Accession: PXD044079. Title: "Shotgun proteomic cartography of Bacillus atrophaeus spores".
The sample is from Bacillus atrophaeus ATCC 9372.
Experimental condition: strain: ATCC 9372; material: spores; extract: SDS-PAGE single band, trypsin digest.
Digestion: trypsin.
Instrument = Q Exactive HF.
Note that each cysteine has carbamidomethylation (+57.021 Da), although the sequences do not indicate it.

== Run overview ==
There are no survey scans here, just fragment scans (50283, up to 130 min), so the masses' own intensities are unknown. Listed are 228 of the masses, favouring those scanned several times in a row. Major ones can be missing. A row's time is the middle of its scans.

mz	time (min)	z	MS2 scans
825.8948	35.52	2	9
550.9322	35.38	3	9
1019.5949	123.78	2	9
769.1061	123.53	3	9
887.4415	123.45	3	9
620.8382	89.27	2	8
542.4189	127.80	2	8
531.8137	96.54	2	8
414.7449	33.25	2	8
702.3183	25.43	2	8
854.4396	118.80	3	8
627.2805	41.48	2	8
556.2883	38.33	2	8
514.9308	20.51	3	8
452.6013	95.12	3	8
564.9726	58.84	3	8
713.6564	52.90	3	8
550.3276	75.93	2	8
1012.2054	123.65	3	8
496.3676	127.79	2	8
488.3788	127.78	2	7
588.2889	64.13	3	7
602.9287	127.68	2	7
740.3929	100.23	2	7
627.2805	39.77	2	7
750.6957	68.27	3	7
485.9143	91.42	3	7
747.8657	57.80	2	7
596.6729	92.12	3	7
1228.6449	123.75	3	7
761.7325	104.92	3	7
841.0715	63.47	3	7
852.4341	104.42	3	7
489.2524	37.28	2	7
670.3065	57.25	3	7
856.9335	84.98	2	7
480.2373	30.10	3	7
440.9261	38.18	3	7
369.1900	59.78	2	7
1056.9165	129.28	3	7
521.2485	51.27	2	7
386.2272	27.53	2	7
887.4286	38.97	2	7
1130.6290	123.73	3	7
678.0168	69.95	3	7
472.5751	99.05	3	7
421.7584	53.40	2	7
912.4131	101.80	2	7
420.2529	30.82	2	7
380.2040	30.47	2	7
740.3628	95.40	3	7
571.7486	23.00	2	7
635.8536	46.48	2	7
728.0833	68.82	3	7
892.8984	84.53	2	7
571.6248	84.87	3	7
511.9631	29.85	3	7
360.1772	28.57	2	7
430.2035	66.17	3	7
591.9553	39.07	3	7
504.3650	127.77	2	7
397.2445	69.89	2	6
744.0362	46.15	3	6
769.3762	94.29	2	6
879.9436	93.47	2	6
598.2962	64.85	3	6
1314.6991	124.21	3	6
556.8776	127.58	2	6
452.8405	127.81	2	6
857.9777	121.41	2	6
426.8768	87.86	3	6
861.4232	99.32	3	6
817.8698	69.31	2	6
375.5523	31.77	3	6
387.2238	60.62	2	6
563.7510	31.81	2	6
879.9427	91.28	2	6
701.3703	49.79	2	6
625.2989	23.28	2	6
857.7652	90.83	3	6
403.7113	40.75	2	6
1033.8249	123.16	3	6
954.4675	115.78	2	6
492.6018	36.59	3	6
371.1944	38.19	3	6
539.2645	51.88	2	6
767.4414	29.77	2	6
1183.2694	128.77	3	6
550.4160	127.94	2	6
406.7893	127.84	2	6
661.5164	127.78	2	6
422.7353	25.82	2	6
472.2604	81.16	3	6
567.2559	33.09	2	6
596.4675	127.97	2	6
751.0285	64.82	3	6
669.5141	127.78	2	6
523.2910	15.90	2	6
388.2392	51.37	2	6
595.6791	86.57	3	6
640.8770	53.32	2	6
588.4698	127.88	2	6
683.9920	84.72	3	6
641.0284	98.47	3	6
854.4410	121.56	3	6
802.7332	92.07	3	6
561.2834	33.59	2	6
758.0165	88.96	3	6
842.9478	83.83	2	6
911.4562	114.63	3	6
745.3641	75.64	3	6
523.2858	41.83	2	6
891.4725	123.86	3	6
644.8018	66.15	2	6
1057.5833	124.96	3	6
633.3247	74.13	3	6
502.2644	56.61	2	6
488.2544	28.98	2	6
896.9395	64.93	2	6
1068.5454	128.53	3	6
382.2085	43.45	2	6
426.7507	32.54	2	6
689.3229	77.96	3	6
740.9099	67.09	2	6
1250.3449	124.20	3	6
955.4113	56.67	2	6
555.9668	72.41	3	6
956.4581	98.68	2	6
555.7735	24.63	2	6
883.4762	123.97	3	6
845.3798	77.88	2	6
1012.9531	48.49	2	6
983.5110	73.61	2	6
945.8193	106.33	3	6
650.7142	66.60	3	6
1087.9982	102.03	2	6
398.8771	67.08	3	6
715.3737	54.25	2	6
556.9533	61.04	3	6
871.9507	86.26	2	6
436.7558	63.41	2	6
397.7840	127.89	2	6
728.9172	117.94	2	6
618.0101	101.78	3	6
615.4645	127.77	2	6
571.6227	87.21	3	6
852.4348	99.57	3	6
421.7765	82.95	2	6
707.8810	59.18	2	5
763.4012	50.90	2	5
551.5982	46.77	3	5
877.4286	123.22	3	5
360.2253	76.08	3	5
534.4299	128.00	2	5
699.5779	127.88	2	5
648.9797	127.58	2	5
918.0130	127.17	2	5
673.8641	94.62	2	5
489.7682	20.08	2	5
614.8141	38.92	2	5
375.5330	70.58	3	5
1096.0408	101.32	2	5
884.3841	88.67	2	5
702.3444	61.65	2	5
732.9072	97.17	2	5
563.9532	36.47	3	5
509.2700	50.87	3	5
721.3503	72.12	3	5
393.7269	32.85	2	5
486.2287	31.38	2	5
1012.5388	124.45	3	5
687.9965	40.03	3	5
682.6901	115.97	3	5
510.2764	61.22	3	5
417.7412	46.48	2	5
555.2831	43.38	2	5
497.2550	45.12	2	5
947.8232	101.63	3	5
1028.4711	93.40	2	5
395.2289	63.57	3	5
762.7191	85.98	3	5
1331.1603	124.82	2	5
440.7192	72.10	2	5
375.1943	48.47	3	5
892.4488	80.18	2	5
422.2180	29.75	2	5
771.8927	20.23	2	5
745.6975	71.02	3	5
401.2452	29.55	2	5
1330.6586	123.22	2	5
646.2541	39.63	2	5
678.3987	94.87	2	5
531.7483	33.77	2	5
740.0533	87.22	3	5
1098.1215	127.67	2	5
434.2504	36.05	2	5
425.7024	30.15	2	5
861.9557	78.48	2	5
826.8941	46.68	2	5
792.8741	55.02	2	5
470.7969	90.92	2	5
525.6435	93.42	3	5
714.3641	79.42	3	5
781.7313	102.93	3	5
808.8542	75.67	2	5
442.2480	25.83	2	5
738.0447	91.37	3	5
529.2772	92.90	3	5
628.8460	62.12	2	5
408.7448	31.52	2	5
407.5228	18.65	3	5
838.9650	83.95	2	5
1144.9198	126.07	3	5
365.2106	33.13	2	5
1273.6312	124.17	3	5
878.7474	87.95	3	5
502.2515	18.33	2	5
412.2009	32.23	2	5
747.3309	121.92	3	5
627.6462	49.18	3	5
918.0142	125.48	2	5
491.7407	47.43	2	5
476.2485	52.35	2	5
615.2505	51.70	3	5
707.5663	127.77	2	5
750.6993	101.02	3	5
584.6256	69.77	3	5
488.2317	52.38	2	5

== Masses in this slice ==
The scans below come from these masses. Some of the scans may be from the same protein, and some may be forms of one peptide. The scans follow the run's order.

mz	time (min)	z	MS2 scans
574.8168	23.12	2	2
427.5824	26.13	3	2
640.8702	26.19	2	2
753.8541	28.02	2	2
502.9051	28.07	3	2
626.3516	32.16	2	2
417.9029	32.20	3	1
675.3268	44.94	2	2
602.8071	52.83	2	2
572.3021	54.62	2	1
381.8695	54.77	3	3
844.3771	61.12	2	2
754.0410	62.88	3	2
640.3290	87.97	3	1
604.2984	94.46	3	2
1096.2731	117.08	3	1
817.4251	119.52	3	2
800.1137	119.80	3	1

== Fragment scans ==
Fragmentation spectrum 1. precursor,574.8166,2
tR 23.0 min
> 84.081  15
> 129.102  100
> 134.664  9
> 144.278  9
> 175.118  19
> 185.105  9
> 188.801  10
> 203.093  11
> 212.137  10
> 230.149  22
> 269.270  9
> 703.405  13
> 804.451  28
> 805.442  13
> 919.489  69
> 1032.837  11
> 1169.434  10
Marked peaks:
y1 +R: 175.118
y6: 703.405
y7 +T: 804.451
b2 +TK: 230.149
b2-H2O: 212.137
imm. K-NH3: 84.081
Putative peptide: TKDTTIINSR
Certainty: 90%
Next best: none in contention
From: Glutathione hydrolase proenzyme (BATR1942_07295, A0ABM5LWZ3)

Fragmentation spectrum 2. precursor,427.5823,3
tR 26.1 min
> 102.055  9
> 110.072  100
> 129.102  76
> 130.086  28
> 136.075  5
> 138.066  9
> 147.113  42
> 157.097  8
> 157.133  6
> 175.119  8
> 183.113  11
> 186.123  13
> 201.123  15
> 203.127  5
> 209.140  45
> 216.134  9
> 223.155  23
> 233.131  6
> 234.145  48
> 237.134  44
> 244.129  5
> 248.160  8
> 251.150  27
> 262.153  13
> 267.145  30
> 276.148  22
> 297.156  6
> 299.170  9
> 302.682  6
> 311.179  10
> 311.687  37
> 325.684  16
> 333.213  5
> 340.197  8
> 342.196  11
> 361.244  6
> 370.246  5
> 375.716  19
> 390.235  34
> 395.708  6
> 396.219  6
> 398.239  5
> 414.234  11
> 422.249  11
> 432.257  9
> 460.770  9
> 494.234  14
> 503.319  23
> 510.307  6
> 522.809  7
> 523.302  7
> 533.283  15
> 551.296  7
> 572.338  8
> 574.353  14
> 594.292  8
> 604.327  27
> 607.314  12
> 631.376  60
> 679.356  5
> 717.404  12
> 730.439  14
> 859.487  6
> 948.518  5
Marked peaks:
y1 +K: 147.113
y2 +S: 234.145
y3 +V: 333.213
y4 +G: 390.235
y5 +L: 503.319
y6 +A: 574.353
y7 +G: 631.376
y8 +V: 730.439
y9 +E: 859.487
y11++ +GK: 522.809
y12++ +V: 572.338
b2 +HV: 237.134
b4 +GK: 422.249
b5 +E: 551.296
b5++: 276.148
b6++ +V: 325.684
b10: 948.518
y1-H2O: 129.102
y1-NH3: 130.086
y2-H2O: 216.134
b5-H2O: 533.283
b5-H2O++: 267.145
a2: 209.140
a5: 523.302
internal VG: 157.097
internal GK: 186.123
internal GVS: 244.129
internal GALG: 299.170
internal VGKE: 414.234
imm. E: 102.055
imm. H: 110.072
Putative peptide: HVGKEVGALGVSK
Certainty: 99%
Next best: none in contention
From: Choline dehydrogenase (BATR1942_13340, A0ABM5M0C2)
Likely co-fragmented peptide: HLGADLTK (2+), giving y2 248.160, b2 251.150, y3 361.244, b5 494.234, y6 604.327, b6 607.314

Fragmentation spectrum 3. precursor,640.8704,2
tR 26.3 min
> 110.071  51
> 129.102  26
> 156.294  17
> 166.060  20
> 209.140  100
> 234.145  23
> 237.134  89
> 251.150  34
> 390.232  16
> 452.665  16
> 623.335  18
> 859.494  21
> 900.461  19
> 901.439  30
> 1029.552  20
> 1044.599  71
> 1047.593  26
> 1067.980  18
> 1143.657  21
The same neutral mass as scan 2, at another charge and at about the same time. The peaks in common include scan 2's b2, y2, y4 and y9.
Marked peaks:
y2 +SK: 234.145
y4 +GV: 390.232
y9: 859.494
y11 +GK: 1044.599
y12 +V: 1143.657
b2 +HV: 237.134
b11: 1047.593
y1-H2O: 129.102
a2: 209.140
imm. H: 110.071
Putative peptide: HVGKEVGALGVSK
Certainty: 90%
Next best: none in contention
From: Choline dehydrogenase (BATR1942_13340, A0ABM5M0C2)

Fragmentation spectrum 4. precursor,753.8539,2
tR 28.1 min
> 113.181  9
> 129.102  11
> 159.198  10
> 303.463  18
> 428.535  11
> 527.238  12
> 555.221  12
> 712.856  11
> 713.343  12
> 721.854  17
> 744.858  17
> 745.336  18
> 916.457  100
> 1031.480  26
Marked peaks:
y8: 916.457
y9 +D: 1031.480
p-CH4SO++: 721.854
p-H2O++: 744.858
p-NH3++: 745.336
Putative peptide: EAM(+15.99)KDPQTFGNPR
Certainty: 60%
Next best: none in contention
From: Choline dehydrogenase (BATR1942_13340, A0ABM5M0C2), if the peptide is right

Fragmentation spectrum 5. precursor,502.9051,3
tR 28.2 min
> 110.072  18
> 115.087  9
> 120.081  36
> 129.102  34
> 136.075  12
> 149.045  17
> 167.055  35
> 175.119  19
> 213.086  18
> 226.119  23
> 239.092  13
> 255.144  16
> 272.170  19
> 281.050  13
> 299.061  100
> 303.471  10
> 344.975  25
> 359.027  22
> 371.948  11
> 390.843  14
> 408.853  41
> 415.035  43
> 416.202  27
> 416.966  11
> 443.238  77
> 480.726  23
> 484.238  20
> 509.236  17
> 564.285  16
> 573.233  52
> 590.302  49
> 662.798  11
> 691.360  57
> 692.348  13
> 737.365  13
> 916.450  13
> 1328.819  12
Marked peaks:
y1 +R: 175.119
y2 +P: 272.170
y4 +GN: 443.238
y5 +F: 590.302
y6 +T: 691.360
y8 +PQ: 916.450
y2-NH3: 255.144
b5-H2O: 573.233
imm. F: 120.081
Putative peptide: EAM(+15.99)KDPQTFGNPR
Certainty: 99%
Next best: none in contention
From: Choline dehydrogenase (BATR1942_13340, A0ABM5M0C2)

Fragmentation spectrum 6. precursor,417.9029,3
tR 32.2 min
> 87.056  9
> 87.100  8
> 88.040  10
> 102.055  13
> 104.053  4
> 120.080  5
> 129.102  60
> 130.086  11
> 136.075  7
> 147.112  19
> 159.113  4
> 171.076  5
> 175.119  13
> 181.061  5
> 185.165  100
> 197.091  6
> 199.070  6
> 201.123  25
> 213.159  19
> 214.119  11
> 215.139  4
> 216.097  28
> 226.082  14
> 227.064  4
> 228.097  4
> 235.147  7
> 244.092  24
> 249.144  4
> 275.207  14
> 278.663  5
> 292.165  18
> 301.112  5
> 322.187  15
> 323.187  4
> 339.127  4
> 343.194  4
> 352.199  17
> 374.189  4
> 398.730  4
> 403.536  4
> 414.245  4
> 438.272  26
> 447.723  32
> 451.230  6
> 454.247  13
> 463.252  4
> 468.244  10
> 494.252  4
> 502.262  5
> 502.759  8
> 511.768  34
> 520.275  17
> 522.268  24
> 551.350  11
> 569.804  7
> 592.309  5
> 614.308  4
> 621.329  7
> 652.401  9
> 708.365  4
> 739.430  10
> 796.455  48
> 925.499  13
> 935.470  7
Marked peaks:
y1 +K: 147.112
y2 +K: 275.207
y3 +Y: 438.272
y4 +I: 551.350
y5 +T: 652.401
y6 +S: 739.430
y7 +G: 796.455
y7++: 398.730
y8 +E: 925.499
y8++: 463.252
y9++ +N: 520.275
y10++ +V: 569.804
b2 +LV: 213.159
y1-H2O: 129.102
y1-NH3: 130.086
y8-H2O++: 454.247
a2: 185.165
internal VN: 214.119
internal TI: 215.139
internal NE-CO: 216.097
internal NE-H2O: 226.082
internal NE: 244.092
internal YK: 292.165
internal NEG: 301.112
imm. N: 87.056
imm. E: 102.055
imm. Y: 136.075
Putative peptide: LVNEGSTIYKK
Certainty: 99%
Next best: none in contention
From: Choline dehydrogenase (BATR1942_13340, A0ABM5M0C2)

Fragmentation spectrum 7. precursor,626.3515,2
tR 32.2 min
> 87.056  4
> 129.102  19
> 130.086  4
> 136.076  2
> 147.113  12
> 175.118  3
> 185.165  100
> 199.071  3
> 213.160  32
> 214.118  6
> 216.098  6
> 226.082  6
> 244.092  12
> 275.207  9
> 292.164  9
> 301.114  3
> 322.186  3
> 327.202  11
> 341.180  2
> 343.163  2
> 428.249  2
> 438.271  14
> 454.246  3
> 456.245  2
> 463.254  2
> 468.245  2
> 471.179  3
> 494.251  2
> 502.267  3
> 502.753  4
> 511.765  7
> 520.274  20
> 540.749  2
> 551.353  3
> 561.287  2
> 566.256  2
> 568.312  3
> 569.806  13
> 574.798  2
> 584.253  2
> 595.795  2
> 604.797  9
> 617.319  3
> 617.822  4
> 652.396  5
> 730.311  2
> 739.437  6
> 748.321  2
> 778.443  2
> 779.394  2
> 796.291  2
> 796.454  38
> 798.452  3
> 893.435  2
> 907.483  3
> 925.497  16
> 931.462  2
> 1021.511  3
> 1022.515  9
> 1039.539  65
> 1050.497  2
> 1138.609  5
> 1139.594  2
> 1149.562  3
Same neutral mass as scan 6, in a different charge state and at about the same time. Recurring here: scan 6's y4, y5, y6, y7, y8, y8++, y9++ and y10++.
Marked peaks:
y1 +K: 147.113
y2 +K: 275.207
y3 +Y: 438.271
y4 +I: 551.353
y5 +T: 652.396
y6 +S: 739.437
y7 +G: 796.454
y8 +E: 925.497
y8++: 463.254
y9 +N: 1039.539
y9++: 520.274
y10 +V: 1138.609
y10++: 569.806
b2 +LV: 213.160
b3 +N: 327.202
b4 +E: 456.245
y1-H2O: 129.102
y1-NH3: 130.086
y7-H2O: 778.443
y8-H2O: 907.483
y8-H2O++: 454.246
y9-NH3: 1022.515
y9-NH3++: 511.765
a2: 185.165
a4: 428.249
internal VN: 214.118
internal NE-CO: 216.098
internal NE-H2O: 226.082
internal NE: 244.092
internal YK: 292.164
internal NEG: 301.114
internal VNE: 343.163
imm. N: 87.056
imm. Y: 136.076
Putative peptide: LVNEGSTIYKK
Certainty: 99%
Next best: none in contention
From: Choline dehydrogenase (BATR1942_13340, A0ABM5M0C2)

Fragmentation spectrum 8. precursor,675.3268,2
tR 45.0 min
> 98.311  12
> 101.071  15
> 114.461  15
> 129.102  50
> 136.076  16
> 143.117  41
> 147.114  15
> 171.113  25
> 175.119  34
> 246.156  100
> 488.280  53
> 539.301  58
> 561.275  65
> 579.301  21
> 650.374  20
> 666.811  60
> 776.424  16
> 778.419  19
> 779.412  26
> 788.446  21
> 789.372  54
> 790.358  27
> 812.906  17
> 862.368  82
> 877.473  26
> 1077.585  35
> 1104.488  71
Marked peaks:
y1 +R: 175.119
y2 +A: 246.156
y4 +LE: 488.280
y7 +GED: 789.372
b5: 561.275
b8 +GED: 862.368
b10 +LE: 1104.488
p-NH3++: 666.811
Putative peptide: RAFADGEDLEAR
Certainty: 90%
Next best: none in contention
From: Choline dehydrogenase (BATR1942_13340, A0ABM5M0C2)

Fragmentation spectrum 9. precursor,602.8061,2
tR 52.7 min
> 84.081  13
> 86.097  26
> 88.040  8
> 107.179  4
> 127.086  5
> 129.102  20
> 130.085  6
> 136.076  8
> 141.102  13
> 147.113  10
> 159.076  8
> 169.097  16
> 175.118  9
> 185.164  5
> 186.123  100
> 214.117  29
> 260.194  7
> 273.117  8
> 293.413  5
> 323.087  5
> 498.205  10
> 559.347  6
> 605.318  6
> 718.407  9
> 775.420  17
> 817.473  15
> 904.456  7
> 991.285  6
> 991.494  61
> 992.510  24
Marked peaks:
y1 +K: 147.113
y2 +L: 260.194
y5 +EGI: 559.347
y7 +SE: 775.420
y8 +E: 904.456
y9 +S: 991.494
b2 +NV: 214.117
y1-H2O: 129.102
y1-NH3: 130.085
a2: 186.123
imm. K-NH3: 84.081
imm. L/I: 86.097
Putative peptide: NVSESEEGILK
Certainty: 99%
Next best: none in contention
From: YvcI (BATR1942_15295, A0ABM5M1D4)

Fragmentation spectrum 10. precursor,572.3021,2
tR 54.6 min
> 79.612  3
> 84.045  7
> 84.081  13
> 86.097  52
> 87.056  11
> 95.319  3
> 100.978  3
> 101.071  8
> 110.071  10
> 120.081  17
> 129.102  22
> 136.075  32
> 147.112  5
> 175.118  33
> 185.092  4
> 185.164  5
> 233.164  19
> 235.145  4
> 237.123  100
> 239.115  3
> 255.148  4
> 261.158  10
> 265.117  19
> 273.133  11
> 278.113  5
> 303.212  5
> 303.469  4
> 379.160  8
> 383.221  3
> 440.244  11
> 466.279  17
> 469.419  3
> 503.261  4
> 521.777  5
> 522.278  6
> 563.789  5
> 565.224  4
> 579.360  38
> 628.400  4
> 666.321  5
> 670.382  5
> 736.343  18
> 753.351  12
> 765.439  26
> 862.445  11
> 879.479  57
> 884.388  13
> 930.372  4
Marked peaks:
y1 +R: 175.118
y2 +K: 303.212
y3 +Y: 466.279
y4 +I: 579.360
y5 +W: 765.439
y5++: 383.221
y6 +N: 879.479
y6++: 440.244
y7++ +Y: 521.777
b2 +TY: 265.117
b3 +N: 379.160
a2: 237.123
p-NH3++: 563.789
internal YN: 278.113
imm. K-NH3: 84.081
imm. L/I: 86.097
imm. N: 87.056
imm. Y: 136.075
y7++ 13C: 522.278
Putative peptide: TYNWIYKR
Certainty: 99%
Next best: none in contention
From: Choline dehydrogenase (BATR1942_13340, A0ABM5M0C2)

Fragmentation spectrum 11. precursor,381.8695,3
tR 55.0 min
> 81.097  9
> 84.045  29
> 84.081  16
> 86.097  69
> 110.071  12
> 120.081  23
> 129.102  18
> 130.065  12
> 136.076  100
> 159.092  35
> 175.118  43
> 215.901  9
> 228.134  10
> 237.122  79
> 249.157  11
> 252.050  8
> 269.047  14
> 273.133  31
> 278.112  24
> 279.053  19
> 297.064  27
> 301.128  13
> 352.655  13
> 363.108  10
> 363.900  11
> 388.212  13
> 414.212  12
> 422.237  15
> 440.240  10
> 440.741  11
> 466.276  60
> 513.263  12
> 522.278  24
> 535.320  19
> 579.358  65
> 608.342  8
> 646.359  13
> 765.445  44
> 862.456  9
The same neutral mass as scan 10, at another charge and at about the same time. Shared peaks include that scan's y1, y3, y4, y5 and y6++.
Marked peaks:
y1 +R: 175.118
y3 +YK: 466.276
y4 +I: 579.358
y5 +W: 765.445
y6++ +N: 440.240
y6-NH3: 862.456
y7-NH3++: 513.263
a2: 237.122
internal NW-CO: 273.133
internal YN: 278.112
internal NW: 301.128
internal NWI: 414.212
imm. K-NH3: 84.081
imm. L/I: 86.097
imm. Y: 136.076
imm. W: 159.092
y6++ 13C: 440.741
Putative peptide: TYNWIYKR
Certainty: 99%
Next best: none in contention
From: Choline dehydrogenase (BATR1942_13340, A0ABM5M0C2)

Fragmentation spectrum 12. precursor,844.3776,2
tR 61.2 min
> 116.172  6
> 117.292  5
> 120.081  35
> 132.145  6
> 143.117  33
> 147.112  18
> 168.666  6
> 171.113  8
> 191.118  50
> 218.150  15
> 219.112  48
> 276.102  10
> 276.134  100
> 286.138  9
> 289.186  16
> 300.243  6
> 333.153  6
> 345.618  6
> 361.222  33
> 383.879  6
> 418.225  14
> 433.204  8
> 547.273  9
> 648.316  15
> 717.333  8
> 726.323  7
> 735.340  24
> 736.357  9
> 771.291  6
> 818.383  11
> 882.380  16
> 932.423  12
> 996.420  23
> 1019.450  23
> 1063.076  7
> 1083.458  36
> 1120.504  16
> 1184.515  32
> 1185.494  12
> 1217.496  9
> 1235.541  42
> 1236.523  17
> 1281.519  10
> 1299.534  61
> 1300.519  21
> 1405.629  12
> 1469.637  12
Marked peaks:
y1 +K: 147.112
y2 +A: 218.150
y3 +A: 289.186
y4 +E: 418.225
y5 +E: 547.273
y6 +T: 648.316
y7 +S: 735.340
y8 +M(+15.99): 882.380
y9 +N: 996.420
y10 +S: 1083.458
y11 +T: 1184.515
y12 +D: 1299.534
y14 +GI: 1469.637
b2 +AF: 219.112
b3 +G: 276.134
y7-H2O: 717.333
y8-CH4SO: 818.383
y9-CH4SO: 932.423
y11-CH4SO: 1120.504
y12-CH4SO: 1235.541
y12-H2O: 1281.519
y14-H2O++: 726.323
a2: 191.118
internal GI-CO: 143.117
internal GI: 171.113
internal GID: 286.138
internal FGID: 433.204
imm. F: 120.081
Putative peptide: AFGIDTSNM(+15.99)STEEAAK
Certainty: 99%
Next best: none in contention
From: Choline dehydrogenase (BATR1942_13340, A0ABM5M0C2)

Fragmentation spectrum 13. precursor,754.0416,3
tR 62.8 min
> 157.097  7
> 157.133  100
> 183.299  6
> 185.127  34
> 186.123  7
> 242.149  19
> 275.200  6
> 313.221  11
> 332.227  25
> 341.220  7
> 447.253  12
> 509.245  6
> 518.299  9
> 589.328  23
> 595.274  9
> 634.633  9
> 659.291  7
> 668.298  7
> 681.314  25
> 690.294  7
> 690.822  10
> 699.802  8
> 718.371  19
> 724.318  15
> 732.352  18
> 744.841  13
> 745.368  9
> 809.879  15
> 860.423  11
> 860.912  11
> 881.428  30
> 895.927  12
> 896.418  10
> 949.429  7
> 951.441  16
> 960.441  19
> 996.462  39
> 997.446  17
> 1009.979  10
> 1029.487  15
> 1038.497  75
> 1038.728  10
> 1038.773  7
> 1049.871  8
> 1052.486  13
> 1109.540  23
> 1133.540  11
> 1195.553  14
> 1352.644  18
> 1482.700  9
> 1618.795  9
Marked peaks:
y3 +GKK: 332.227
y4 +D: 447.253
y5 +A: 518.299
y6 +A: 589.328
y7 +E: 718.371
y8 +Y: 881.428
y9 +D: 996.462
y10 +L: 1109.540
y13 +GSV: 1352.644
y15 +HE: 1618.795
y15++: 809.879
y16++ +T: 860.423
y17++ +A: 895.927
y18++ +E: 960.441
y19++ +V: 1009.979
y20++ +G: 1038.497
b2 +AI: 185.127
b3 +G: 242.149
b4 +V: 341.220
b11: 1052.486
y14-H2O++: 732.352
y18-H2O++: 951.441
y20-H2O++: 1029.487
b12-H2O: 1133.540
a2: 157.133
a4: 313.221
internal GV: 157.097
internal GK: 186.123
Putative peptide: AIGVEATHEGSVLDYEAADGKK
Certainty: 99%
Next best: none in contention
From: Choline dehydrogenase (BATR1942_13340, A0ABM5M0C2)

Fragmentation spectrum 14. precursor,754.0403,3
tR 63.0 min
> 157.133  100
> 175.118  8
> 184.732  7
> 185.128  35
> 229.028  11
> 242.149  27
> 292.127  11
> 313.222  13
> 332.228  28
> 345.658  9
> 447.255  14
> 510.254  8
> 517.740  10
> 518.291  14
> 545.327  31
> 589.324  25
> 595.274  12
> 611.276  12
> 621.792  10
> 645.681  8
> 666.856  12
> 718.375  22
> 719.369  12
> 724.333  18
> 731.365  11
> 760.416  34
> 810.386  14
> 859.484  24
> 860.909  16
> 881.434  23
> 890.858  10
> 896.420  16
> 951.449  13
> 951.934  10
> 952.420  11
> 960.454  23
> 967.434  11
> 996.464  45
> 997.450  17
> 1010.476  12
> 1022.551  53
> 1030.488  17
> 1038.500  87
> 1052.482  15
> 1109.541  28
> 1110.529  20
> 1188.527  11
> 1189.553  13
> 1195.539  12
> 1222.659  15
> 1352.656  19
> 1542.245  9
Same precursor as scan 13 and at about the same time. Shared peaks include scan 13's y6, y7, y8, y9, y10, y13, y18++ and y20++.
Marked peaks:
y3 +GKK: 332.228
y4 +D: 447.255
y5 +A: 518.291
y6 +A: 589.324
y7 +E: 718.375
y8 +Y: 881.434
y9 +D: 996.464
y10 +L: 1109.541
y13 +GSV: 1352.656
y18++: 960.454
y20++ +GV: 1038.500
b2 +AI: 185.128
b3 +G: 242.149
b11: 1052.482
y18-H2O++: 951.449
y18-NH3++: 951.934
b11-H2O++: 517.740
a2: 157.133
Putative peptide: AIGVEATHEGSVLDYEAADGKK
Certainty: 99%
Next best: none in contention
From: Choline dehydrogenase (BATR1942_13340, A0ABM5M0C2)

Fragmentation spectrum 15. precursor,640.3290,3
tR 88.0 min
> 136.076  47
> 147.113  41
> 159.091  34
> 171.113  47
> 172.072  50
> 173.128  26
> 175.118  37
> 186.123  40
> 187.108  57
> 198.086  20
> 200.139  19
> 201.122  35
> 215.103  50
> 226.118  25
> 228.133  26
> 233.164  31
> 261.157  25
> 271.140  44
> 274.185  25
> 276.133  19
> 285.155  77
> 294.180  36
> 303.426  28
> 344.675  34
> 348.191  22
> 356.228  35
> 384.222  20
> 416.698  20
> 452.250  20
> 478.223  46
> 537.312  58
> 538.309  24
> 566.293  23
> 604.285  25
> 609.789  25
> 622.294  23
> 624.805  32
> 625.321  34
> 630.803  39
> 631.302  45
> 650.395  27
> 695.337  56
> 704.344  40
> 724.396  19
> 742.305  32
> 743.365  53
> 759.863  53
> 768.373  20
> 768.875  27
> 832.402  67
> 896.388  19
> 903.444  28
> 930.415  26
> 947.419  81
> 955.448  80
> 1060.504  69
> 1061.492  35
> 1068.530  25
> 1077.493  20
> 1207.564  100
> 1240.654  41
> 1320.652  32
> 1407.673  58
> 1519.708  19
Marked peaks:
y1 +K: 147.113
y2 +F: 294.180
y4 +GT: 452.250
y5 +N: 566.293
y6 +E: 695.337
y7 +H: 832.402
y7++: 416.698
y8 +D: 947.419
y9 +I: 1060.504
y10 +F: 1207.564
y10++: 604.285
y11 +I: 1320.652
y12 +S: 1407.673
y12++: 704.344
y13++ +Q: 768.373
y16++ +GNV: 903.444
b2 +IG: 171.113
b3 +N: 285.155
b4 +V: 384.222
y13-NH3++: 759.863
a4: 356.228
internal GNV: 271.140
internal SIF: 348.191
y13++ 13C: 768.875
Putative peptide: IGNVQSIFIDHENGTFK
Certainty: 99%
Next best: none in contention
From: Glutathione hydrolase proenzyme (BATR1942_07295, A0ABM5LWZ3)

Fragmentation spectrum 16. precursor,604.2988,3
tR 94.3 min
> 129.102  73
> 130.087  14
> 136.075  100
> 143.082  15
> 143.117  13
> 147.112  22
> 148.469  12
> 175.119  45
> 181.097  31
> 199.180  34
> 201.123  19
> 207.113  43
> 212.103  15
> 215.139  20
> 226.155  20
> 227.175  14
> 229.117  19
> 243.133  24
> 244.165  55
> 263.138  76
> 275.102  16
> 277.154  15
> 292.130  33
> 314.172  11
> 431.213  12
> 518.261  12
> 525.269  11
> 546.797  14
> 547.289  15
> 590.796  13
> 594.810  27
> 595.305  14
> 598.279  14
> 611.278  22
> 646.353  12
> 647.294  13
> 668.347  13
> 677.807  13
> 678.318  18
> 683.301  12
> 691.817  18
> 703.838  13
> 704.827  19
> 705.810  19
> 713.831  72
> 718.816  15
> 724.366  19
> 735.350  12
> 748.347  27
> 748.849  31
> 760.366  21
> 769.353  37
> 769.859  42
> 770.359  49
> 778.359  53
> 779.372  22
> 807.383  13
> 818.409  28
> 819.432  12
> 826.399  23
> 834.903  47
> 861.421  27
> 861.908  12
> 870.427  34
Marked peaks:
y1 +R: 175.119
y3++ +AD: 181.097
y5 +SY: 611.278
y6 +L: 724.366
y7 +H: 861.421
y7++: 431.213
y11++: 647.294
y12++ +L: 703.838
b2 +YQ: 292.130
b7: 819.432
b2-NH3: 275.102
internal LAE: 314.172
imm. Y: 136.075
Putative peptide: YQLLAETMHLSYADR
Certainty: 99%
Next best: none in contention
From: Glutathione hydrolase proenzyme (BATR1942_07295, A0ABM5LWZ3)

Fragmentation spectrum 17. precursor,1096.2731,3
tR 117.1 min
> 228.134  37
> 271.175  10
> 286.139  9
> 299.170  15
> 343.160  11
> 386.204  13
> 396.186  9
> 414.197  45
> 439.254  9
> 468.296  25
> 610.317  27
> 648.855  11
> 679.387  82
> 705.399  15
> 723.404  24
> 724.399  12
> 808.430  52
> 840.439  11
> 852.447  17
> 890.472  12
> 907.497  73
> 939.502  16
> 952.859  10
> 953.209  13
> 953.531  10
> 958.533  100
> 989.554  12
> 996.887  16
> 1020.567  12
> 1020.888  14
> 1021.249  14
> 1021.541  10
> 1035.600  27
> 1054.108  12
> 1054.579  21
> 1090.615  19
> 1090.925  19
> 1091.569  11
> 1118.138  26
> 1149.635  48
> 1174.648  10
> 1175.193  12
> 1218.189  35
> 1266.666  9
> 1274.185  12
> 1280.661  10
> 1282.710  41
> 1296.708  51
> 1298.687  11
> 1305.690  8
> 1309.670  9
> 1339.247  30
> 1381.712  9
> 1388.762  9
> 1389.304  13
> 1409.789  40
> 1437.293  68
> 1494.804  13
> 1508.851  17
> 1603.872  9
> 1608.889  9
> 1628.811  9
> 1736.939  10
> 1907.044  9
Marked peaks:
y4: 468.296
y6 +PN: 679.387
y7 +E: 808.430
y8 +V: 907.497
y9 +K: 1035.600
y10 +N: 1149.635
y11 +F: 1296.708
y11++: 648.855
y12 +L: 1409.789
y12++: 705.399
y13 +V: 1508.851
y15 +EV: 1736.939
y17 +GI: 1907.044
y18++ +A: 989.554
y20++ +KE: 1118.138
y21++ +L: 1174.648
y22++ +S: 1218.189
y23++ +E: 1282.710
y24++ +I: 1339.247
y25++ +V: 1388.762
y26++ +P: 1437.293
y27++ +D: 1494.804
y28+++ +A: 1020.567
b3 +AGV: 228.134
b4 +A: 299.170
b5 +D: 414.197
b7 +PV: 610.317
b8 +I: 723.404
b9 +E: 852.447
b17++: 840.439
b19++ +VV: 939.502
y8-NH3: 890.472
y23-NH3++: 1274.185
b5-H2O: 396.186
a4: 271.175
a5: 386.204
p-NH3+++: 1090.615
internal VAD: 286.139
internal GVAD: 343.160
internal PVIE: 439.254
Putative peptide: AGVADPVIESLKEAGIEVVLFNKVEPNPPVR
Certainty: 99%
Next best: none in contention
From: Choline dehydrogenase (BATR1942_13340, A0ABM5M0C2)

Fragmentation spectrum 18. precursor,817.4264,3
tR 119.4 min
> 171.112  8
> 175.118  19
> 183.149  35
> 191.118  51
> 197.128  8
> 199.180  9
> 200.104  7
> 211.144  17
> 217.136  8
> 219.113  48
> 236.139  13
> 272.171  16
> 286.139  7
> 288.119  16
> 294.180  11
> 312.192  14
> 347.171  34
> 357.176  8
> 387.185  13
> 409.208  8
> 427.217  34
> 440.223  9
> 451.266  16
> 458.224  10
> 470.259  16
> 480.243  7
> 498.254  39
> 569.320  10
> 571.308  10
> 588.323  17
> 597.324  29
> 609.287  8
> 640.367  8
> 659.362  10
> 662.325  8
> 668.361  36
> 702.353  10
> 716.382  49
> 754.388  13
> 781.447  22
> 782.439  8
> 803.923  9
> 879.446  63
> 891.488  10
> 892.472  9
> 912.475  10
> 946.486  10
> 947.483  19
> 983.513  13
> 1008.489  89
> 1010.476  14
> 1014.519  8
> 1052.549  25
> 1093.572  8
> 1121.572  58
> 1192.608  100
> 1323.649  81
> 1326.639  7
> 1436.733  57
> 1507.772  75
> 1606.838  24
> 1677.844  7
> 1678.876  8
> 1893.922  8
Marked peaks:
y1 +R: 175.118
y3 +YI: 451.266
y4 +H: 588.323
y5 +A: 659.362
y6 +G: 716.382
y7 +Y: 879.446
y7++: 440.223
y8 +E: 1008.489
y9 +I: 1121.572
y10 +A: 1192.608
y11 +M: 1323.649
y11++: 662.325
y12 +L: 1436.733
y13 +A: 1507.772
y13++: 754.388
y14 +V: 1606.838
y14++: 803.923
y17++ +TDA: 947.483
y19++ +PI: 1052.549
b2 +FA: 219.113
b3 +Q: 347.171
b10: 1014.519
a2: 191.118
internal AV: 171.112
internal PI-CO: 183.149
internal AQ: 200.104
internal PI: 211.144
internal DAV: 286.139
internal TDA: 288.119
internal PIT-H2O: 294.180
internal PIT: 312.192
internal DAVA: 357.176
internal TDAV: 387.185
internal PITD: 427.217
internal PITDA: 498.254
internal PITDAV: 597.324
Putative peptide: FAQPITDAVALMAIEYGAHYIR
Certainty: 99%
Next best: none in contention
From: Choline dehydrogenase (BATR1942_13340, A0ABM5M0C2)

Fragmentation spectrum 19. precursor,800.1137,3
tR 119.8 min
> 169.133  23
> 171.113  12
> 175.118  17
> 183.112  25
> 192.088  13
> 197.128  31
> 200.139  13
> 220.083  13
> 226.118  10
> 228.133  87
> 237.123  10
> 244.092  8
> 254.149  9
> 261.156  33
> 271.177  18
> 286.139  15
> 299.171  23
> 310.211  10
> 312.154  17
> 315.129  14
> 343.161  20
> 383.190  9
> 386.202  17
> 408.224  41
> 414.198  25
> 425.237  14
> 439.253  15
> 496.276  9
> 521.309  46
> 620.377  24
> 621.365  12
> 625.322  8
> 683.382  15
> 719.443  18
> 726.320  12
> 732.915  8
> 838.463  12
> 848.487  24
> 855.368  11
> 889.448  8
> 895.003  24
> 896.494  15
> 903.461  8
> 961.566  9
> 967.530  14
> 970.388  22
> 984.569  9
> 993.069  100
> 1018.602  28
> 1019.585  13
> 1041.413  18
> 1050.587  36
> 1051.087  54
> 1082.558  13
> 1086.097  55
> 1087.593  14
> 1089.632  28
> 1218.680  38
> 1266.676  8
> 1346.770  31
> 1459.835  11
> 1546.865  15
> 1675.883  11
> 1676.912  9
Relative to scan 17, the neutral mass is about 888.48 Da lighter. Recurring here: scan 17's b3, b4 and b5. Shifted by that mass, divided by the ion's charge: that scan's y10 to 261.156 (y2 here), y11 to 408.224 (y3 here), y12 to 521.309 (y4 here), y13 to 620.377 (y5 here), y23++ to 838.463 (y15++ here).
Marked peaks:
y2 +NK: 261.156
y3 +F: 408.224
y4 +L: 521.309
y5 +V: 620.377
y6 +V: 719.443
y7 +E: 848.487
y8 +I: 961.566
y9 +G: 1018.602
y10 +A: 1089.632
y11 +E: 1218.680
y12 +K: 1346.770
y13 +L: 1459.835
y14 +S: 1546.865
y15++ +E: 838.463
y16++ +I: 895.003
y18++ +PV: 993.069
y19++ +D: 1050.587
y20++ +A: 1086.097
b3 +AGV: 228.133
b4 +A: 299.171
b5 +D: 414.198
y18-NH3++: 984.569
a3: 200.139
a4: 271.177
a5: 386.202
internal PV-CO: 169.133
internal VA: 171.113
internal PV: 197.128
internal VAD: 286.139
internal PVI: 310.211
internal DPV: 312.154
internal GVAD: 343.161
internal VADP: 383.190
internal DPVI: 425.237
internal PVIE: 439.253
y19++ 13C: 1051.087
Putative peptide: AGVADPVIESLKEAGIEVVLFNK
Certainty: 99%
Next best: none in contention
From: Choline dehydrogenase (BATR1942_13340, A0ABM5M0C2)

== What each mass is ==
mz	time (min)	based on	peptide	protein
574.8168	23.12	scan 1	TKDTTIINSR	Glutathione hydrolase proenzyme (A0ABM5LWZ3)
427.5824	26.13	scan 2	HVGKEVGALGVSK	Choline dehydrogenase (A0ABM5M0C2)
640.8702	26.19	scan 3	HVGKEVGALGVSK	Choline dehydrogenase (A0ABM5M0C2)
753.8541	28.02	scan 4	EAM(+15.99)KDPQTFGNPR (uncertain)	Choline dehydrogenase (A0ABM5M0C2), if the peptide is right
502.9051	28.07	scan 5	EAM(+15.99)KDPQTFGNPR	Choline dehydrogenase (A0ABM5M0C2)
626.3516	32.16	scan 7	LVNEGSTIYKK	Choline dehydrogenase (A0ABM5M0C2)
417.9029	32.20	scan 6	LVNEGSTIYKK	Choline dehydrogenase (A0ABM5M0C2)
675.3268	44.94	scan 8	RAFADGEDLEAR	Choline dehydrogenase (A0ABM5M0C2)
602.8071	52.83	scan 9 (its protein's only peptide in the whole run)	NVSESEEGILK	YvcI (A0ABM5M1D4) (rests on one peptide)
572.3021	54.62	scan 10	TYNWIYKR	Choline dehydrogenase (A0ABM5M0C2)
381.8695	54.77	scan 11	TYNWIYKR	Choline dehydrogenase (A0ABM5M0C2)
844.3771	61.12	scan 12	AFGIDTSNM(+15.99)STEEAAK	Choline dehydrogenase (A0ABM5M0C2)
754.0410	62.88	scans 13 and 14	AIGVEATHEGSVLDYEAADGKK	Choline dehydrogenase (A0ABM5M0C2)
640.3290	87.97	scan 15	IGNVQSIFIDHENGTFK	Glutathione hydrolase proenzyme (A0ABM5LWZ3)
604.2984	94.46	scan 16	YQLLAETMHLSYADR	Glutathione hydrolase proenzyme (A0ABM5LWZ3)
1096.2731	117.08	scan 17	AGVADPVIESLKEAGIEVVLFNKVEPNPPVR	Choline dehydrogenase (A0ABM5M0C2)
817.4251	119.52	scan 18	FAQPITDAVALMAIEYGAHYIR	Choline dehydrogenase (A0ABM5M0C2)
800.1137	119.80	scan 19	AGVADPVIESLKEAGIEVVLFNK	Choline dehydrogenase (A0ABM5M0C2)

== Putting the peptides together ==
- Scans 1, 15 and 16: 3 peptides of Glutathione hydrolase proenzyme (BATR1942_07295, A0ABM5LWZ3). These scans cover residues 104-113, 321-335 and 552-568 of its 588 residues.
- Scans 2, 3, 5, 6, 7, 8, 10, 11, 12, 13, 14, 17, 18 and 19: 10 peptides of Choline dehydrogenase (BATR1942_13340, A0ABM5M0C2). These scans cover residues 31-43, 55-96, 116-137, 220-253, 319-334, 368-380 and 386-393 of its 402 residues. Scan 4 may belong here too.